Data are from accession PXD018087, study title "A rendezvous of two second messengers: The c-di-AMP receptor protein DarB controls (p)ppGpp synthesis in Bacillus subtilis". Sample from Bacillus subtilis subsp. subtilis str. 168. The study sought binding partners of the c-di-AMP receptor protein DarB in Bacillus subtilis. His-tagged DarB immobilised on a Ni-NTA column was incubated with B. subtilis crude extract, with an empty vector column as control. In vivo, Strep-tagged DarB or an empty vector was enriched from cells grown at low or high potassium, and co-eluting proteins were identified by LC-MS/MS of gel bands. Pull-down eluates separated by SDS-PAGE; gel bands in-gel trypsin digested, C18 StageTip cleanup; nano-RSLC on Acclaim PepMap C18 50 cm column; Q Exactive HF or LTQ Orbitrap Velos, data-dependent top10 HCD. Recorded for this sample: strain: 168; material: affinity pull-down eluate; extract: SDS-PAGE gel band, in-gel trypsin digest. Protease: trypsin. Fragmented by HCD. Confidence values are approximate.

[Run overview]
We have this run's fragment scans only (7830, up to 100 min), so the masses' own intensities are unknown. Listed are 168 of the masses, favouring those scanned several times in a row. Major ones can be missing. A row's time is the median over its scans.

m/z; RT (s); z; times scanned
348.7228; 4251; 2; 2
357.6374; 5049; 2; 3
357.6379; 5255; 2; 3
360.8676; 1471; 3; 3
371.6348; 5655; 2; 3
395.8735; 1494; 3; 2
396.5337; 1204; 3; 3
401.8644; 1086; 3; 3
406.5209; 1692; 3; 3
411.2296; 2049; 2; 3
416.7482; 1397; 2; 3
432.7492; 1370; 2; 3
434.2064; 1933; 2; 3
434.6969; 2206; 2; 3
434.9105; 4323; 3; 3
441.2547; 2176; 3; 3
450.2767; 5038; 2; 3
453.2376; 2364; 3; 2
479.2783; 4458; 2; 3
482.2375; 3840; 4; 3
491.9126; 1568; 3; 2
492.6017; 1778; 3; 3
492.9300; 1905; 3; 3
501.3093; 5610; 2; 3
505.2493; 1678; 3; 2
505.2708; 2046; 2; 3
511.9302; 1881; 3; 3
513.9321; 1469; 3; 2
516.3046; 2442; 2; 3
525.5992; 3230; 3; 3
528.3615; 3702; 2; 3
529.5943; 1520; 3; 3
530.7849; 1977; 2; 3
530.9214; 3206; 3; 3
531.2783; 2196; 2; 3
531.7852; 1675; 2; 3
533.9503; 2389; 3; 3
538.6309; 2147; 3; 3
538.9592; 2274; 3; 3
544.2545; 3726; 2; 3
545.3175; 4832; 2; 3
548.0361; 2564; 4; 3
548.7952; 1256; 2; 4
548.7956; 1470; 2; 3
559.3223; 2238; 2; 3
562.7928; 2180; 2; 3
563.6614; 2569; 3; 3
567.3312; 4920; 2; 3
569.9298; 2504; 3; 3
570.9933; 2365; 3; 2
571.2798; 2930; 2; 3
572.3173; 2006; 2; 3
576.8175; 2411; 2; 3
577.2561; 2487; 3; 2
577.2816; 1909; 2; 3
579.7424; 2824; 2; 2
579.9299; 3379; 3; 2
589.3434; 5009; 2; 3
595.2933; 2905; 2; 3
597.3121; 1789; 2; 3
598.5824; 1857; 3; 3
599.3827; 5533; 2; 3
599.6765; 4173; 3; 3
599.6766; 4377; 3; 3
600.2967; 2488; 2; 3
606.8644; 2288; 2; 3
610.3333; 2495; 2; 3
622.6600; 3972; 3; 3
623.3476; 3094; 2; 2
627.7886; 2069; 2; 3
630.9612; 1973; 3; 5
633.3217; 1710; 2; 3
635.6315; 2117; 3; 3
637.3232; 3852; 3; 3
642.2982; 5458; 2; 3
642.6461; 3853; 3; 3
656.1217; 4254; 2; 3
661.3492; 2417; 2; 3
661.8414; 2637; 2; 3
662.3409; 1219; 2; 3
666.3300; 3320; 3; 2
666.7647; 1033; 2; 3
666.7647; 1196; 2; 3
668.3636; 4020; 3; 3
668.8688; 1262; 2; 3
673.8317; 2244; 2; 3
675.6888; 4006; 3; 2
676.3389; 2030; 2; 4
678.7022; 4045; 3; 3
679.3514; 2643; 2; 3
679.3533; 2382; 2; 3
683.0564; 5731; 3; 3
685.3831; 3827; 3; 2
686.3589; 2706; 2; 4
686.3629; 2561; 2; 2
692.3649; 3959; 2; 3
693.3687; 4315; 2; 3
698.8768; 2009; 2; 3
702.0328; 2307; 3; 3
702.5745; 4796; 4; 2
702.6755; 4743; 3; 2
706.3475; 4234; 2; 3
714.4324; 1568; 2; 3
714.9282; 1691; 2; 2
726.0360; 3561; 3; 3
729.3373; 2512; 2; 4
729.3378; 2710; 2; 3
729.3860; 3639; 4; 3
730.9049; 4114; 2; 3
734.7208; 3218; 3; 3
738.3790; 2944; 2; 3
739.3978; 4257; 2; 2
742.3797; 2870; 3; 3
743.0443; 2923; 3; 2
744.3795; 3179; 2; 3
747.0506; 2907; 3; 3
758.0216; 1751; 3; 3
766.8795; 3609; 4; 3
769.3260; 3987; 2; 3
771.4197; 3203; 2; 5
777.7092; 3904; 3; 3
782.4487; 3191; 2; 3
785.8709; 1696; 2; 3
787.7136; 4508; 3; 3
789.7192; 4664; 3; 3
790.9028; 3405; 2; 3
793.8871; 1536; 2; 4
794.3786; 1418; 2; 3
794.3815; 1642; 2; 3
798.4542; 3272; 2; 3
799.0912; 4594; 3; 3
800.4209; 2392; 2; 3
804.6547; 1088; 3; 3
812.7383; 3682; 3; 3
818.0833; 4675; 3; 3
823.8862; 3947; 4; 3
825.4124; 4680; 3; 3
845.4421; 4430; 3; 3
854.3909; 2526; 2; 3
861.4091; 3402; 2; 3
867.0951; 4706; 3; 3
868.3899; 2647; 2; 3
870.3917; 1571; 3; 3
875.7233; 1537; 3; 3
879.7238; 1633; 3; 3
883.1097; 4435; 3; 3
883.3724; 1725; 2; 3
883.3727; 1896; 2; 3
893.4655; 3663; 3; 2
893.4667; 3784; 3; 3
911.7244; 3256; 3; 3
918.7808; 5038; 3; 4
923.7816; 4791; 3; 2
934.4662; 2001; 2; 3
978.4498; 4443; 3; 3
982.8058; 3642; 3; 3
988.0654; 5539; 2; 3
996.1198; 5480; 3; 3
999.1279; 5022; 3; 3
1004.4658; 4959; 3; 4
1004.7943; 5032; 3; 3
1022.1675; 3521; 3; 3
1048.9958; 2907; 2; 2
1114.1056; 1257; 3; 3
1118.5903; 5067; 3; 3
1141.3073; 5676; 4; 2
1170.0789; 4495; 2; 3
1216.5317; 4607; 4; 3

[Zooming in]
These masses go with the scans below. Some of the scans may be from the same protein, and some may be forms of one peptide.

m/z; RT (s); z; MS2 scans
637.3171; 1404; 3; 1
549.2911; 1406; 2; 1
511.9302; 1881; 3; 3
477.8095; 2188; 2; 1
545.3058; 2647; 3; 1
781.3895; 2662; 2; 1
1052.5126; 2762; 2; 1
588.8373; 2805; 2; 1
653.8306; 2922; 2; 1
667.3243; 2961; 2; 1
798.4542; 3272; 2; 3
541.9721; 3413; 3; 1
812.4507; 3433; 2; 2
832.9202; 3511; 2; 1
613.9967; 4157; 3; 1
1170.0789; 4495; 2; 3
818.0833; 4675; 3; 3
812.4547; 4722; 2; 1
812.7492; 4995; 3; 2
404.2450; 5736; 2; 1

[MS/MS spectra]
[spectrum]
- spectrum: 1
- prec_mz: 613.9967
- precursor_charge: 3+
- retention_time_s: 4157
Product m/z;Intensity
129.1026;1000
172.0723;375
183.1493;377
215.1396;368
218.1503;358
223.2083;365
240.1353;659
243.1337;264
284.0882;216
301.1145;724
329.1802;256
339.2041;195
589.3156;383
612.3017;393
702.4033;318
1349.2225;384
Fragment annotation: b2+ (172.0723), y2+ (218.1503), b3-NH3+ (284.0882), b3+ (301.1145), y3-H2O+ (329.1802), internal-PIQ (339.2041), y5+ (589.3156), internal-PIQTGD (612.3017), y6+ (702.4033)
Proposed peptides:
* NGEPIQTGDLLLEIEKA (confidence 90%)
Protein: Pyruvate carboxylase (pyc, Q9KWU4)

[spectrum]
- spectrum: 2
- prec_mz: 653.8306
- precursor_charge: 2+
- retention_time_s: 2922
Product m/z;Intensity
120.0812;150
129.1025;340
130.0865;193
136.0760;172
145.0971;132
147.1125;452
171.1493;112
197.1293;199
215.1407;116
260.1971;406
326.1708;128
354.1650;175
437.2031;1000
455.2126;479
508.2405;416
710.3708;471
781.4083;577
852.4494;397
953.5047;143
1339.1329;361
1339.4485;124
Fragment annotation: y1-H2O+ (129.1025), y1-NH3+ (130.0865), Imm-Y (136.0760), y1+ (147.1125), internal-IT-H2O (197.1293), internal-IT (215.1407), y2+ (260.1971), a3+ (326.1708), b3+ (354.1650), b4-H2O+ (437.2031), b4+ (455.2126), b5-H2O+ (508.2405), y6+ (710.3708), y7+ (781.4083), y8+ (852.4494)
Proposed peptides:
* [-17.0265]-QEITAAGYTELK (confidence 99%)
Protein: Bacilliredoxin BrxB (brxB, P54534)

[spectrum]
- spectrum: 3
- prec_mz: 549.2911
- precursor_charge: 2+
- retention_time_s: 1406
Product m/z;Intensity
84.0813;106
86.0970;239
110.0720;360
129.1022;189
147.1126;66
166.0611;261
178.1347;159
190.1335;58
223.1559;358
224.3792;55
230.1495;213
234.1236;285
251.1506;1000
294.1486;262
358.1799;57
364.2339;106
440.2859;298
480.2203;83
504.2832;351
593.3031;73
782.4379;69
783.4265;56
Fragment annotation: Imm-K-NH3 (84.0813), Imm-L/I (86.0970), Imm-H (110.0720), y1-H2O+ (129.1022), y1+ (147.1126), a2+ (223.1559), y2-CH4SO+ (230.1495), b2+ (251.1506), y2+ (294.1486), internal-PIM[+15.9949] (358.1799), b3+ (364.2339), y4-CH4SO+ (440.2859), y4+ (504.2832), y7-CH4SO+ (783.4265)
Proposed peptides:
* LHIDDPIM[+15.9949]K (confidence 90%)
Protein: Cyclic di-AMP receptor B (darB, O31698) (or a close relative)

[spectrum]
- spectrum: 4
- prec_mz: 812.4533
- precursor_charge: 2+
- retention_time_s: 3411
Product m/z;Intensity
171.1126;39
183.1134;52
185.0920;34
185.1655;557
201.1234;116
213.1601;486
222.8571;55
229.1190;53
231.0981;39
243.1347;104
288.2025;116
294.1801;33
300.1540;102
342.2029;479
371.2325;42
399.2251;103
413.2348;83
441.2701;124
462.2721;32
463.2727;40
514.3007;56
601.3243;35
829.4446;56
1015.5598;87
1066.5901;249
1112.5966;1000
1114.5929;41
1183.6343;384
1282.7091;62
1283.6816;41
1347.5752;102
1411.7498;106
Fragment annotation: internal-VA (171.1126), internal-LS-H2O (183.1134), internal-PS (185.0920), a2+ (185.1655), internal-LS (201.1234), b2+ (213.1601), internal-EV (229.1190), internal-IE (243.1347), y2+ (288.2025), internal-EVA (300.1540), b3+ (342.2029), b4+ (441.2701), y4+ (514.3007), y5+ (601.3243), y7+ (829.4446), y9+ (1015.5598), y10+ (1112.5966), y11+ (1183.6343), y12+ (1282.7091), y13+ (1411.7498)
Proposed peptides:
* VIEVAPSVS[+27.9949]LSPELR (confidence 80%)
* VIEVAPSVSLS[+27.9949]PELR (confidence 5%)
Protein: Pyruvate carboxylase (pyc, Q9KWU4)

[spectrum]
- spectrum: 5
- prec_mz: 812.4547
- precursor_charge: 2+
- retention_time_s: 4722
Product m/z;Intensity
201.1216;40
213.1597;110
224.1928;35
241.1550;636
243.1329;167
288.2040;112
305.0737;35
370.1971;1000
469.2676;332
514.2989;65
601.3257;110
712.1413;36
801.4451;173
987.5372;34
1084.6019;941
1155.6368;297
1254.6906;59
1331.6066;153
Fragment annotation: internal-SL (201.1216), a2+ (213.1597), b2+ (241.1550), internal-IE (243.1329), y2+ (288.2040), b3+ (370.1971), b4+ (469.2676), y4+ (514.2989), y5+ (601.3257), y7+ (801.4451), y9+ (987.5372), y10+ (1084.6019), y11+ (1155.6368), y12+ (1254.6906)
Proposed peptides:
* [+27.9949]-VIEVAPSVSLSPELR (confidence 85%)
Protein: Pyruvate carboxylase (pyc, Q9KWU4)

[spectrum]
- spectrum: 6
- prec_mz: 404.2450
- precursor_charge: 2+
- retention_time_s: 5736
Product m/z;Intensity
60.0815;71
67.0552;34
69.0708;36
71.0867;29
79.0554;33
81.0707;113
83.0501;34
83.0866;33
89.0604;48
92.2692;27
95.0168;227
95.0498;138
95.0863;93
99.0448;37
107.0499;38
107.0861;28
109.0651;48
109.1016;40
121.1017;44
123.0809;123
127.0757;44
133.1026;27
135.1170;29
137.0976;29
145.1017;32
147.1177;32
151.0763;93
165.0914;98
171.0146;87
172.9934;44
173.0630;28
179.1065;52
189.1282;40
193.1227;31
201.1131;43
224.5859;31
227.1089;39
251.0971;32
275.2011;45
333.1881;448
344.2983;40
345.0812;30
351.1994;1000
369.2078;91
Fragment annotation: nothing assigned
Proposed peptides: no reliable match

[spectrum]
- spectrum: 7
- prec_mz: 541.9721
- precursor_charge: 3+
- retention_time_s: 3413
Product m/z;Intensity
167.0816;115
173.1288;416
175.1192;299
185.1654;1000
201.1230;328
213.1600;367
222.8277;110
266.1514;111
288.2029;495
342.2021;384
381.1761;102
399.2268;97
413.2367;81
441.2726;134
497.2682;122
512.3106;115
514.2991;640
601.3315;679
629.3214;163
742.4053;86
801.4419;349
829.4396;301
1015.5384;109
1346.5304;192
Fragment annotation: internal-SL-CO (173.1288), y1+ (175.1192), a2+ (185.1654), internal-SL (201.1230), b2+ (213.1600), y2+ (288.2029), b3+ (342.2021), internal-IEVA (413.2367), b4+ (441.2726), y4-NH3+ (497.2682), b5+ (512.3106), y4+ (514.2991), y5+ (629.3214), y6+ (742.4053), y7+ (829.4396), y9+ (1015.5384)
Proposed peptides:
* VIEVAPSVSLS[+27.9949]PELR (confidence 50%)
* VIEVAPSVS[+27.9949]LSPELR (confidence 20%)
* VIEVAPS[+27.9949]VSLSPELR (confidence 10%)
Protein: Pyruvate carboxylase (pyc, Q9KWU4)

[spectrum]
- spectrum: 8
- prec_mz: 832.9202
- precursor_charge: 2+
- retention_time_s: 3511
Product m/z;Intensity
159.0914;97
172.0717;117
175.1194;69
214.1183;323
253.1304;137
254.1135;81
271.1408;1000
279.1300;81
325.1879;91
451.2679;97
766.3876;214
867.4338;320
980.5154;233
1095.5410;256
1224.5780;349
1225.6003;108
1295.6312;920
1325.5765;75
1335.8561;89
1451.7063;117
Fragment annotation: Imm-W (159.0914), internal-NG (172.0717), y1+ (175.1194), b2+ (214.1183), b3-H2O+ (253.1304), b3-NH3+ (254.1135), b3+ (271.1408), y3+ (451.2679), y5+ (766.3876), y6+ (867.4338), y7+ (980.5154), y8+ (1095.5410), y9+ (1224.5780), y10+ (1295.6312), y12+ (1451.7063)
Proposed peptides:
* VNGVAEDLTWEIYR (confidence 99%)
Protein: Phosphomethylpyrimidine synthase (thiC, P45740)

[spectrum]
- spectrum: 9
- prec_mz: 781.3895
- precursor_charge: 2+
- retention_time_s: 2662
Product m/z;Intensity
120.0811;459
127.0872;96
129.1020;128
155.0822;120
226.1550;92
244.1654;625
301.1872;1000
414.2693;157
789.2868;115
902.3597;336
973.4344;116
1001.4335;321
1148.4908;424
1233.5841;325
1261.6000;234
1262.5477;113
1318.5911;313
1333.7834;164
Fragment annotation: Imm-F (120.0811), internal-GP-CO (127.0872), y1-H2O+ (129.1020), internal-GP (155.0822), y2-H2O+ (226.1550), y2+ (244.1654), y3+ (301.1872), y4+ (414.2693), b6+ (789.2868), b7+ (902.3597), a8+ (973.4344), b8+ (1001.4335), b9+ (1148.4908), a10+ (1233.5841), b10+ (1261.6000), b11+ (1318.5911)
Proposed peptides:
* [+27.9949]-RC[+57.0215]EEEGIVFIGPK (confidence 70%)
Protein: Pyruvate carboxylase (pyc, Q9KWU4), if the peptide is right

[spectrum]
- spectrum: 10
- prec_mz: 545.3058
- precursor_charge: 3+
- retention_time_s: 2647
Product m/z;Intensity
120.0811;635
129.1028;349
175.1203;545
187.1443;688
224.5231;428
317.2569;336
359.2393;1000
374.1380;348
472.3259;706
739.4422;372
Fragment annotation: Imm-F (120.0811), y1+ (175.1203), y3+ (359.2393), internal-PEM[+15.9949] (374.1380), y4+ (472.3259), b7+ (739.4422)
Proposed peptides:
* KGIITPEM[+15.9949]EFIAIR (confidence 90%)
Protein: Phosphomethylpyrimidine synthase (thiC, P45740)

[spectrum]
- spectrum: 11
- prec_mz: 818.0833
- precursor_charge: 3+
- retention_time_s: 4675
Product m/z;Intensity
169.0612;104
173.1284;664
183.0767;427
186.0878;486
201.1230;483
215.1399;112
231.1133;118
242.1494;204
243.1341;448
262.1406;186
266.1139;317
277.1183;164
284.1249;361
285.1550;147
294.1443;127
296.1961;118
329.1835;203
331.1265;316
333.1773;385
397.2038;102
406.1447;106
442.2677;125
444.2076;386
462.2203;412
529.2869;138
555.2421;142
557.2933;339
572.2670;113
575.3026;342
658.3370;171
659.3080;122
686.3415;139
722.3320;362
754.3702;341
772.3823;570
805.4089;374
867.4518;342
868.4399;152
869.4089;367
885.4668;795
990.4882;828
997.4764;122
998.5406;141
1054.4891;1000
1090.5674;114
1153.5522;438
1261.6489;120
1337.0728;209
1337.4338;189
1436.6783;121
Fragment annotation: a2+ (173.1284), internal-GQ (186.0878), b2+ (201.1230), internal-LE-CO (215.1399), internal-LQ (242.1494), internal-LE (243.1341), y2+ (262.1406), internal-VGQ (285.1550), b3-H2O+ (296.1961), internal-SLQ (329.1835), internal-QSD (331.1265), y3+ (333.1773), b4+ (442.2677), y4-H2O+ (444.2076), y4+ (462.2203), y5-H2O+ (557.2933), y5+ (575.3026), y6-CH4SO+ (658.3370), y6+ (722.3320), b7-H2O+ (754.3702), b7+ (772.3823), y7-CH4SO+ (805.4089), b8-H2O+ (867.4518), b8-NH3+ (868.4399), y7+ (869.4089), b8+ (885.4668), y9-CH4SO+ (990.4882), y8+ (997.4764), b9+ (998.5406), y9+ (1054.4891), y10+ (1153.5522), y12-CH4SO+ (1261.6489), y13-H2O+ (1436.6783)
Proposed peptides:
* ISLQSDQLLEATVGQFM[+15.9949]IEADK (confidence 99%)
Protein: Cyclic di-AMP receptor B (darB, O31698)

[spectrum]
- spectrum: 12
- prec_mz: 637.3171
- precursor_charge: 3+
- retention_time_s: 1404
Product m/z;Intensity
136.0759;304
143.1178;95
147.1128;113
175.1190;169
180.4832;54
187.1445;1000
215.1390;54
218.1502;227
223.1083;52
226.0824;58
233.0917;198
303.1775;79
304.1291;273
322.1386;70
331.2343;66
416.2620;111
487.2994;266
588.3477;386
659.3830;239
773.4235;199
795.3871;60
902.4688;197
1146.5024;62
Fragment annotation: Imm-Y (136.0759), y1+ (175.1190), a2+ (223.1083), b2-H2O+ (233.0917), y2+ (303.1775), b3-H2O+ (304.1291), b3+ (322.1386), y3+ (416.2620), y4+ (487.2994), y5+ (588.3477), y6+ (659.3830), y7+ (773.4235), y8+ (902.4688)
Proposed peptides:
* YSAVQGTATEENATAIQR (confidence 99%)
Protein: Uncharacterized ABC transporter extracellular-binding protein YurO (yurO, O32156)

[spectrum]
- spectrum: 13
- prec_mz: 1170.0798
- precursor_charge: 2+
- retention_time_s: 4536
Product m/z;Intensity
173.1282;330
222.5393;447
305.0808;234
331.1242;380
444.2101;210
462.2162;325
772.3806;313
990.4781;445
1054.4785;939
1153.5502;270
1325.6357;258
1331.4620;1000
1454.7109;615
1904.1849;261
Against scan 11, this peptide measures about 113.08 Da lighter. Shared peaks include scan 11's y4+, y9+ and y10+. Shifted by that mass: that scan's b8+ to 772.3806 (b7+ here).
Fragment annotation: a2+ (173.1282), internal-QSD (331.1242), y4-H2O+ (444.2101), y4+ (462.2162), b7+ (772.3806), y9-CH4SO+ (990.4781), y9+ (1054.4785), y10+ (1153.5502), y12+ (1325.6357)
Proposed peptides:
* SLQSDQLLEATVGQFM[+15.9949]IEADK (confidence 90%)
Protein: Cyclic di-AMP receptor B (darB, O31698)

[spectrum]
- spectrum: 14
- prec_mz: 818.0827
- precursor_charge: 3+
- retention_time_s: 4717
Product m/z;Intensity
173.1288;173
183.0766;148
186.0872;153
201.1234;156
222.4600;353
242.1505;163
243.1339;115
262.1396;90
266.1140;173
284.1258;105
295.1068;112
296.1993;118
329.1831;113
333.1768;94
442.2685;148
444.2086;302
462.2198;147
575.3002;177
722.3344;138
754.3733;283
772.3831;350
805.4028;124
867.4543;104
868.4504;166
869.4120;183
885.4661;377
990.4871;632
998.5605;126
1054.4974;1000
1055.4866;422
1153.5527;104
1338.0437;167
The same precursor as scan 11. The peaks in common include scan 11's y2+, y3+, y4+, y5+, y6+, y7+, y9+ and y10+.
Fragment annotation: a2+ (173.1288), internal-GQ (186.0872), b2+ (201.1234), internal-LQ (242.1505), internal-LE (243.1339), y2+ (262.1396), b3-H2O+ (296.1993), internal-SLQ (329.1831), y3+ (333.1768), b4+ (442.2685), y4-H2O+ (444.2086), y4+ (462.2198), y5+ (575.3002), y6+ (722.3344), b7-H2O+ (754.3733), b7+ (772.3831), b8-H2O+ (867.4543), b8-NH3+ (868.4504), y7+ (869.4120), b8+ (885.4661), y9-CH4SO+ (990.4871), b9+ (998.5605), y9+ (1054.4974), y10+ (1153.5527)
Proposed peptides:
* ISLQSDQLLEATVGQFM[+15.9949]IEADK (confidence 99%)
Protein: Cyclic di-AMP receptor B (darB, O31698)

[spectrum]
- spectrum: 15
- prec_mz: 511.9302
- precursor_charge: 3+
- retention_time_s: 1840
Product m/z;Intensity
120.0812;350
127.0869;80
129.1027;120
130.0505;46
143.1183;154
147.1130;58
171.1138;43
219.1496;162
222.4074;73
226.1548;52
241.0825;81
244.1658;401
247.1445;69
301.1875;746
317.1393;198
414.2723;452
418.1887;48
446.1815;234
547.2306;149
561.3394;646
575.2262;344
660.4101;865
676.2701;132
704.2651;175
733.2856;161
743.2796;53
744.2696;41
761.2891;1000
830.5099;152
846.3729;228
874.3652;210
Fragment annotation: Imm-F (120.0812), y1-H2O+ (129.1027), internal-GI-CO (143.1183), y1+ (147.1130), internal-GI (171.1138), internal-VF-CO (219.1496), y2-H2O+ (226.1548), y2+ (244.1658), internal-VF (247.1445), y3+ (301.1875), b2+ (317.1393), y4+ (414.2723), a3+ (418.1887), b3+ (446.1815), a4+ (547.2306), y5+ (561.3394), b4+ (575.2262), y6+ (660.4101), a5+ (676.2701), b5+ (704.2651), b6-H2O+ (743.2796), b6-NH3+ (744.2696), b6+ (761.2891), y8+ (830.5099), a7+ (846.3729), b7+ (874.3652)
Proposed peptides:
* RC[+57.0215]EEEGIVFIGPK (confidence 99%)
Protein: Pyruvate carboxylase (pyc, Q9KWU4)

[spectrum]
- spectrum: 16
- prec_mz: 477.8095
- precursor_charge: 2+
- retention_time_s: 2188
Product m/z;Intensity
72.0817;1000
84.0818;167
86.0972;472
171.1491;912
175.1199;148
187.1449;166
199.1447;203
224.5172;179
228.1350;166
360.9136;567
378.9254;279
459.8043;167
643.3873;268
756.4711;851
Fragment annotation: Imm-V (72.0817), Imm-L/I (86.0972), a2+ (171.1491), y1+ (175.1199), b2+ (199.1447), internal-LN (228.1350), y5+ (643.3873), y6+ (756.4711)
Proposed peptides:
* VVLNLIQR (confidence 90%)
Protein: Probable nicotinate-nucleotide pyrophosphorylase [carboxylating] (nadC, P39666)

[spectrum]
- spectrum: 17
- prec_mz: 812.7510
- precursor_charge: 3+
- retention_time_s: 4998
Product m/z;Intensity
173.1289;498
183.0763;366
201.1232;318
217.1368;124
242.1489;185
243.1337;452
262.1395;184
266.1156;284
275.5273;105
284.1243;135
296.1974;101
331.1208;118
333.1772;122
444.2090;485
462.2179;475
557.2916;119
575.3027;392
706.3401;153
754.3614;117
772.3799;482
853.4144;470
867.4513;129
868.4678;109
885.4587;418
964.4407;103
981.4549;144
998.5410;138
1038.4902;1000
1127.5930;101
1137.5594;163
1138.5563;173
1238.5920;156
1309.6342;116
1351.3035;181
Against scan 14, this peptide measures about 16.00 Da lighter. Recurring here: that scan's b2+, b7+, b8+, b9+, y2+, y3+, y4+ and y5+. Shifted by that mass: scan 14's y6+ to 706.3401, y7+ to 853.4144, y9+ to 1038.4902, y10+ to 1137.5594.
Fragment annotation: a2+ (173.1289), b2+ (201.1232), internal-LQ (242.1489), internal-LE (243.1337), y2+ (262.1395), b3-H2O+ (296.1974), y3+ (333.1772), y4-H2O+ (444.2090), y4+ (462.2179), y5-H2O+ (557.2916), y5+ (575.3027), y6+ (706.3401), b7-H2O+ (754.3614), b7+ (772.3799), y7+ (853.4144), b8-H2O+ (867.4513), b8+ (885.4587), y8-NH3+ (964.4407), y8+ (981.4549), b9+ (998.5410), y9+ (1038.4902), b10+ (1127.5930), y10+ (1137.5594), y10+ isotope (1138.5563), y11+ (1238.5920), y12+ (1309.6342)
Proposed peptides:
* ISLQSDQLLEATVGQFMIEADK (confidence 99%)
Protein: Cyclic di-AMP receptor B (darB, O31698)

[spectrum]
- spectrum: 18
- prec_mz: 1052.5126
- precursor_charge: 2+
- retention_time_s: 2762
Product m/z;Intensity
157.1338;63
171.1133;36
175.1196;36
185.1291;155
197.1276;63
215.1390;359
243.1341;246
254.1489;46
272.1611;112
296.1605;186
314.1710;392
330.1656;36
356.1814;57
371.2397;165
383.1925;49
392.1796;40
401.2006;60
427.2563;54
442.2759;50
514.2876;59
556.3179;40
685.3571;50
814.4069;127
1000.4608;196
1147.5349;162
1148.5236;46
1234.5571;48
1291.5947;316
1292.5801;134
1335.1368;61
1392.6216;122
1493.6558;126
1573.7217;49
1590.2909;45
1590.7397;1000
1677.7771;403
Fragment annotation: internal-IA-CO (157.1338), y1+ (175.1196), internal-IA (185.1291), internal-PV (197.1276), a2+ (215.1390), b2+ (243.1341), internal-ALS-H2O (254.1489), internal-ALS (272.1611), b3-H2O+ (296.1605), b3+ (314.1710), y3+ (371.2397), b4+ (427.2563), y4+ (442.2759), b5+ (514.2876), y5+ (556.3179), y6+ (685.3571), y7+ (814.4069), y9+ (1000.4608), y10+ (1147.5349), y11+ (1234.5571), y12+ (1291.5947), y13+ (1392.6216), y15-NH3+ (1573.7217), y15+ (1590.7397), y16+ (1677.7771)
Proposed peptides:
* EIALSPTTGSFGEEENAPVR (confidence 99%)
Protein: Phosphomethylpyrimidine synthase (thiC, P45740)

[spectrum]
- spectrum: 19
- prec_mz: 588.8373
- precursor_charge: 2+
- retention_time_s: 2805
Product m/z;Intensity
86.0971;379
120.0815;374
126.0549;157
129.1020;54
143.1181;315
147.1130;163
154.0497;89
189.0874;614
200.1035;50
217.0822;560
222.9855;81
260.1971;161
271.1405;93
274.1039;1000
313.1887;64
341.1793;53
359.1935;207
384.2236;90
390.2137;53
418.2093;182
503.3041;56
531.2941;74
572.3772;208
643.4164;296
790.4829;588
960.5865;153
Fragment annotation: Imm-L/I (86.0971), Imm-F (120.0815), y1-H2O+ (129.1020), y1+ (147.1130), a2+ (189.0874), internal-AGA (200.1035), b2+ (217.0822), y2+ (260.1971), internal-AGAA (271.1405), b3+ (274.1039), internal-GAAI (313.1887), y6+ (572.3772), y7+ (643.4164), y8+ (790.4829), y10+ (960.5865)
Proposed peptides:
* SEGIFAGAAIIK (confidence 99%)
Protein: Probable nicotinate-nucleotide pyrophosphorylase [carboxylating] (nadC, P39666)

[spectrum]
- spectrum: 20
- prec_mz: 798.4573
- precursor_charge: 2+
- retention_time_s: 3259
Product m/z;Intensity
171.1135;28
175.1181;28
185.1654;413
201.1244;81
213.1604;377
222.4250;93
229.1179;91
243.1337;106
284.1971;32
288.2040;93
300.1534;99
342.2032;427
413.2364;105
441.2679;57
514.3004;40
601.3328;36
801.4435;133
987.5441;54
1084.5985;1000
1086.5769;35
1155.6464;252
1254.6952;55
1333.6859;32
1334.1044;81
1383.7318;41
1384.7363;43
Compared with scan 5, the neutral mass is about 27.99 Da lighter. Recurring here: scan 5's y2+, y4+, y5+, y7+, y9+, y10+, y11+ and y12+. Shifted by that mass: scan 5's b2+ to 213.1604, b3+ to 342.2032, b4+ to 441.2679.
Fragment annotation: internal-VA (171.1135), y1+ (175.1181), a2+ (185.1654), internal-SL (201.1244), b2+ (213.1604), internal-EV (229.1179), internal-IE (243.1337), y2+ (288.2040), internal-EVA (300.1534), b3+ (342.2032), internal-IEVA (413.2364), b4+ (441.2679), y4+ (514.3004), y5+ (601.3328), y7+ (801.4435), y9+ (987.5441), y10+ (1084.5985), y11+ (1155.6464), y12+ (1254.6952), y13+ (1383.7318), y13+ isotope (1384.7363)
Proposed peptides:
* VIEVAPSVSLSPELR (confidence 99%)
Protein: Pyruvate carboxylase (pyc, Q9KWU4)

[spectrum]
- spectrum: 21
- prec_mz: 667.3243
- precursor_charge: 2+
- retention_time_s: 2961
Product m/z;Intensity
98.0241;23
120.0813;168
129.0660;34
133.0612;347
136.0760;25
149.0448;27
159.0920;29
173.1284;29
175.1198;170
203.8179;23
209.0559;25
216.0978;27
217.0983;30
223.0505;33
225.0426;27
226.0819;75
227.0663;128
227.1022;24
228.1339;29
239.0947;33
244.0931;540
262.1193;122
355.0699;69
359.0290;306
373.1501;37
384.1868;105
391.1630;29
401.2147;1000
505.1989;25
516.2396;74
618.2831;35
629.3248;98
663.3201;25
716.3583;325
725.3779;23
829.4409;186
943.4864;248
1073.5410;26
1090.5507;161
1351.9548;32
Fragment annotation: Imm-F (120.0813), y1+ (175.1198), a2+ (216.0978), b2-H2O+ (226.0819), b2-NH3+ (227.0663), internal-PE (227.1022), internal-NL (228.1339), b2+ (244.0931), internal-FN (262.1193), b3-H2O+ (373.1501), y3-NH3+ (384.1868), b3+ (391.1630), y3+ (401.2147), b4+ (505.1989), y4+ (516.2396), b5+ (618.2831), y5+ (629.3248), y6+ (716.3583), y7+ (829.4409), y8+ (943.4864), y9-NH3+ (1073.5410), y9+ (1090.5507)
Proposed peptides:
* DQFNLSLDPER (confidence 99%)
Protein: Phosphomethylpyrimidine synthase (thiC, P45740)

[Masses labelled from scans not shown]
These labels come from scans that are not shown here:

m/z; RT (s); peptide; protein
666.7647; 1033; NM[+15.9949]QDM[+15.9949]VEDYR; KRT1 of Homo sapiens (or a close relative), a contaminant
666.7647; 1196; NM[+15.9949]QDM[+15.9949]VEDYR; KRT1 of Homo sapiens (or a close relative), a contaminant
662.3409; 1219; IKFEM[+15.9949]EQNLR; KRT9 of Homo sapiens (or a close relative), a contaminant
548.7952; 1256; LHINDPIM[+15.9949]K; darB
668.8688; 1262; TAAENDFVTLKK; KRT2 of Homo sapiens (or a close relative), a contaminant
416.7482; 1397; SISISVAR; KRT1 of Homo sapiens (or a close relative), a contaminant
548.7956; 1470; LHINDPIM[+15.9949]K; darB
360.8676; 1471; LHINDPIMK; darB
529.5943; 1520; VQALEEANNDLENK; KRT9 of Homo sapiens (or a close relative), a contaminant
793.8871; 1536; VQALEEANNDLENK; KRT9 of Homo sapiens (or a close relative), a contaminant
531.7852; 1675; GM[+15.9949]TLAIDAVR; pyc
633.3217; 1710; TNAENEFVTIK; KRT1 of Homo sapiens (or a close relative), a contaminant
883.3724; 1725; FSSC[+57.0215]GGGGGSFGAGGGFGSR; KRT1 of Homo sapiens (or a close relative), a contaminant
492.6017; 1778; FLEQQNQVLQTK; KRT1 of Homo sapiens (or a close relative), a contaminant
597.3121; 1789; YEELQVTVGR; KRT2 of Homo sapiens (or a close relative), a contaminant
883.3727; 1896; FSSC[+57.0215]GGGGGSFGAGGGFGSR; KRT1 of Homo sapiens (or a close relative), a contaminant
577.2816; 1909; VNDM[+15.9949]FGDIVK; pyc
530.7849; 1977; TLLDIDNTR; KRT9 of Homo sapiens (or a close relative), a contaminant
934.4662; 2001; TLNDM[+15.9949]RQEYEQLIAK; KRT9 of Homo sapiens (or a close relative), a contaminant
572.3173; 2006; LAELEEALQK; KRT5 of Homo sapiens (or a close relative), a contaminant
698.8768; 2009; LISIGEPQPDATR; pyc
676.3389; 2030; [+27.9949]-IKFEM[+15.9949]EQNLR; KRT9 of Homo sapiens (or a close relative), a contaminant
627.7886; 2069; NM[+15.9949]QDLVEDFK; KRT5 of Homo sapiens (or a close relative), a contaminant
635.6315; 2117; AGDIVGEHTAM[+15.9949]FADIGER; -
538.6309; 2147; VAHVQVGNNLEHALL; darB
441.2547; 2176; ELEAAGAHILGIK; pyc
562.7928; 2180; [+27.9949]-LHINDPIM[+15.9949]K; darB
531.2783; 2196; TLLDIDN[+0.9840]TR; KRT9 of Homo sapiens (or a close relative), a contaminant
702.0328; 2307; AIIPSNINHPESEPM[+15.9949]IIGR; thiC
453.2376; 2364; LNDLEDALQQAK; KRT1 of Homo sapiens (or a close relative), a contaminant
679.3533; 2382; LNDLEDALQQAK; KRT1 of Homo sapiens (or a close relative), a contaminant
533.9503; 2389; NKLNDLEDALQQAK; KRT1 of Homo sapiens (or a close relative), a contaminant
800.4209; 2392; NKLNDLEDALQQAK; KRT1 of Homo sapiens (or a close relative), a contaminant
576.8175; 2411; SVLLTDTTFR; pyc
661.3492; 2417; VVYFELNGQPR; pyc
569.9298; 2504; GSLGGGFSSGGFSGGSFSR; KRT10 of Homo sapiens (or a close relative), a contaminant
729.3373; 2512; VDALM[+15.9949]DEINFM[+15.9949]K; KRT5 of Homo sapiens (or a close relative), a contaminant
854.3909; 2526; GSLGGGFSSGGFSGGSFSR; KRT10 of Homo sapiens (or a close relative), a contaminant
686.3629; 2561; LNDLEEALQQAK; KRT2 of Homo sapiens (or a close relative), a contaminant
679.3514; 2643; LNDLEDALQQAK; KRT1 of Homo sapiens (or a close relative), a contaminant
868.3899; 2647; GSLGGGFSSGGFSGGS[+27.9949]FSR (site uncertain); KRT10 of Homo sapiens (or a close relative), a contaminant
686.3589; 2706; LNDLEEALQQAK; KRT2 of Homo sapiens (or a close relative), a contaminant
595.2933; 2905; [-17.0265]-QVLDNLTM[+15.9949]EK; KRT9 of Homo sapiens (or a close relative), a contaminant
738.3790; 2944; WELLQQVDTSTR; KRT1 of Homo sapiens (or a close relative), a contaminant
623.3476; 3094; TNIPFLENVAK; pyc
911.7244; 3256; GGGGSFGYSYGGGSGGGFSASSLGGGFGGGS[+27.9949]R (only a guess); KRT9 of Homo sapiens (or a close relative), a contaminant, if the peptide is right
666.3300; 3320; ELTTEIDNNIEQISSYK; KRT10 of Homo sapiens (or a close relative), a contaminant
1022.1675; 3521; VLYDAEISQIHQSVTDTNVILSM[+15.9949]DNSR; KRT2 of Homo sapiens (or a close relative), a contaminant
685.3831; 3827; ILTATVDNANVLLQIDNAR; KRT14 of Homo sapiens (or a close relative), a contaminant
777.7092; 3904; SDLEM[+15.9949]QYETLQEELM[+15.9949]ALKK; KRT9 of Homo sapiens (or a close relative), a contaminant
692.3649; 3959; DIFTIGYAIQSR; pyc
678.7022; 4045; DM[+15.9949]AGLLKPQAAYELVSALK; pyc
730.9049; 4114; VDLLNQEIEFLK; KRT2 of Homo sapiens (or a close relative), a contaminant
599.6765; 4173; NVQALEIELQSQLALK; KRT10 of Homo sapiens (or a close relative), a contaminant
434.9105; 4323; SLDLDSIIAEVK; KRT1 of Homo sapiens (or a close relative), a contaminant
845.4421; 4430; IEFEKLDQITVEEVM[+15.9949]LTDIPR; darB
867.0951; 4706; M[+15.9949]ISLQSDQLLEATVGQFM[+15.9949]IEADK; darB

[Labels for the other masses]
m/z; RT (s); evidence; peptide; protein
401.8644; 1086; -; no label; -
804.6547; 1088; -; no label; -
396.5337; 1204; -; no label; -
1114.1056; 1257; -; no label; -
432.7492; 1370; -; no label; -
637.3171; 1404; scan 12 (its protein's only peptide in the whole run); YSAVQGTATEENATAIQR; yurO (rests on one peptide)
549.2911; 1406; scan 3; LHIDDPIM[+15.9949]K; darB (or a close relative)
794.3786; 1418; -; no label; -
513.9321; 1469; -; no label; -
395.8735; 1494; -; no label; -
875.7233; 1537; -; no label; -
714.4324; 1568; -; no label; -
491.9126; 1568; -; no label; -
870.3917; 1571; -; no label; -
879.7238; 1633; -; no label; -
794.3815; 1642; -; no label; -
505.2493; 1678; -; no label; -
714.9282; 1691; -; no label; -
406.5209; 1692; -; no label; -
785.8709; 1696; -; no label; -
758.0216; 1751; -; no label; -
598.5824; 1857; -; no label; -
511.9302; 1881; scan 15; RC[+57.0215]EEEGIVFIGPK; pyc
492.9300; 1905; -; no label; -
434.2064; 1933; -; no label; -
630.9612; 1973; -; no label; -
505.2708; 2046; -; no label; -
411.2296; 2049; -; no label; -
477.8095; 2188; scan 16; VVLNLIQR; nadC
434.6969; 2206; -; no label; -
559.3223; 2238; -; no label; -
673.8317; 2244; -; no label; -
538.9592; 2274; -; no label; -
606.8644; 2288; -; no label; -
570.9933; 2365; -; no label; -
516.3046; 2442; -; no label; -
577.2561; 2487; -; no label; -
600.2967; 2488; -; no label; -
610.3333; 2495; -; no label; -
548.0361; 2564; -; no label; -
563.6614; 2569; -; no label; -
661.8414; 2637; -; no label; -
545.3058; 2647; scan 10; KGIITPEM[+15.9949]EFIAIR; thiC
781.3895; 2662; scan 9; [+27.9949]-RC[+57.0215]EEEGIVFIGPK (uncertain); pyc, if the peptide is right
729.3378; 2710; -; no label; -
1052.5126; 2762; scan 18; EIALSPTTGSFGEEENAPVR; thiC
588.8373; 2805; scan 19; SEGIFAGAAIIK; nadC
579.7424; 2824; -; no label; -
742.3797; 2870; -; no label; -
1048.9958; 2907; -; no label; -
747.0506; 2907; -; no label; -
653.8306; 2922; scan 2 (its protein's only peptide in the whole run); [-17.0265]-QEITAAGYTELK; brxB (rests on one peptide)
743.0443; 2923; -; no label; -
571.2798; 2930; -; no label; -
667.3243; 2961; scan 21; DQFNLSLDPER; thiC
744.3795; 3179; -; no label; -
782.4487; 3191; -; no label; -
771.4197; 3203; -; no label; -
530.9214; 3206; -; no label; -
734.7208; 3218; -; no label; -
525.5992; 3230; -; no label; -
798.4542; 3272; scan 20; VIEVAPSVSLSPELR; pyc
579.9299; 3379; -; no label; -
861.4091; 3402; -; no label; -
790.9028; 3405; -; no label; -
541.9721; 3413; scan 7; VIEVAPSVSLS[+27.9949]PELR (site uncertain); pyc
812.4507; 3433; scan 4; VIEVAPSVS[+27.9949]LSPELR (site uncertain); pyc
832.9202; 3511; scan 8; VNGVAEDLTWEIYR; thiC
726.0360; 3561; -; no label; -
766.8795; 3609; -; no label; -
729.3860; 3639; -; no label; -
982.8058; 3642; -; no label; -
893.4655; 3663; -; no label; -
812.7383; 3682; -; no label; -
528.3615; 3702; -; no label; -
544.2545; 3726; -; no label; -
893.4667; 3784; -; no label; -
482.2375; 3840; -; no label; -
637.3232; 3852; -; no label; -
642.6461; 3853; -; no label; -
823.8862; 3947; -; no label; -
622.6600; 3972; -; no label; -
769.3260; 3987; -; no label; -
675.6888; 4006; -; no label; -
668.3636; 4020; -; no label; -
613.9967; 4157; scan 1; NGEPIQTGDLLLEIEKA; pyc
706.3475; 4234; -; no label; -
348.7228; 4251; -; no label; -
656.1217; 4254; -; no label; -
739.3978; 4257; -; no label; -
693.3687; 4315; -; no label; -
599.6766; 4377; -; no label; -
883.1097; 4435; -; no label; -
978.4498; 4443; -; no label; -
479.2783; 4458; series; likely a PEG-type polymer or detergent, in a series with steps of C2H4O; -
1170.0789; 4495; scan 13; SLQSDQLLEATVGQFM[+15.9949]IEADK; darB
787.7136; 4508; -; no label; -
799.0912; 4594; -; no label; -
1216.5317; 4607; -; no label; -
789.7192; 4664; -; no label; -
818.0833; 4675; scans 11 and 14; ISLQSDQLLEATVGQFM[+15.9949]IEADK; darB
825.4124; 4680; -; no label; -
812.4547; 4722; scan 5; [+27.9949]-VIEVAPSVSLSPELR; pyc
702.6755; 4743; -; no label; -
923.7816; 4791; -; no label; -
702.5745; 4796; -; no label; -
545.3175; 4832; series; likely a PEG-type polymer or detergent, in a series with steps of C2H4O; -
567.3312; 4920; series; likely a PEG-type polymer or detergent, in a series with steps of C2H4O; -
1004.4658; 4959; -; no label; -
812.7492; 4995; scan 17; ISLQSDQLLEATVGQFMIEADK; darB
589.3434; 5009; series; likely a PEG-type polymer or detergent, in a series with steps of C2H4O; -
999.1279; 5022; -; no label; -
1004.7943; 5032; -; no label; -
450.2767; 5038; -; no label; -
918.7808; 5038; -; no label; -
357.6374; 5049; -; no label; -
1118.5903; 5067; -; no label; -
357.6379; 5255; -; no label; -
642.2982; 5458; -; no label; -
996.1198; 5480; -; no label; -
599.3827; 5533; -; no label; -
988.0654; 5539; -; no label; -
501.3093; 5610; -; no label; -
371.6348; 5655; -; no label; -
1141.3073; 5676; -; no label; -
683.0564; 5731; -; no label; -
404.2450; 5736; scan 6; no label; -

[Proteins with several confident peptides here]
- Scans 1, 4, 5, 7, 15 and 20: 3 peptides of Pyruvate carboxylase (pyc, Q9KWU4). These scans cover residues 99-111, 243-257 and 1132-1148 of its 1148 residues. Scan 9 may belong here too.
- Scans 3, 11, 13, 14 and 17: 3 peptides of Cyclic di-AMP receptor B (darB, O31698). These scans cover residues 2-23 and 97-105 of its 147 residues. 1 of the peptides could also come from a close relative.
- Scans 8, 10, 18 and 21: 4 peptides of Phosphomethylpyrimidine synthase (thiC, P45740). These scans cover residues 38-57, 140-153, 261-274 and 509-519 of its 590 residues.
- Scans 16 and 19: 2 peptides of Probable nicotinate-nucleotide pyrophosphorylase [carboxylating] (nadC, P39666). These scans cover residues 42-53 and 97-104 of its 289 residues.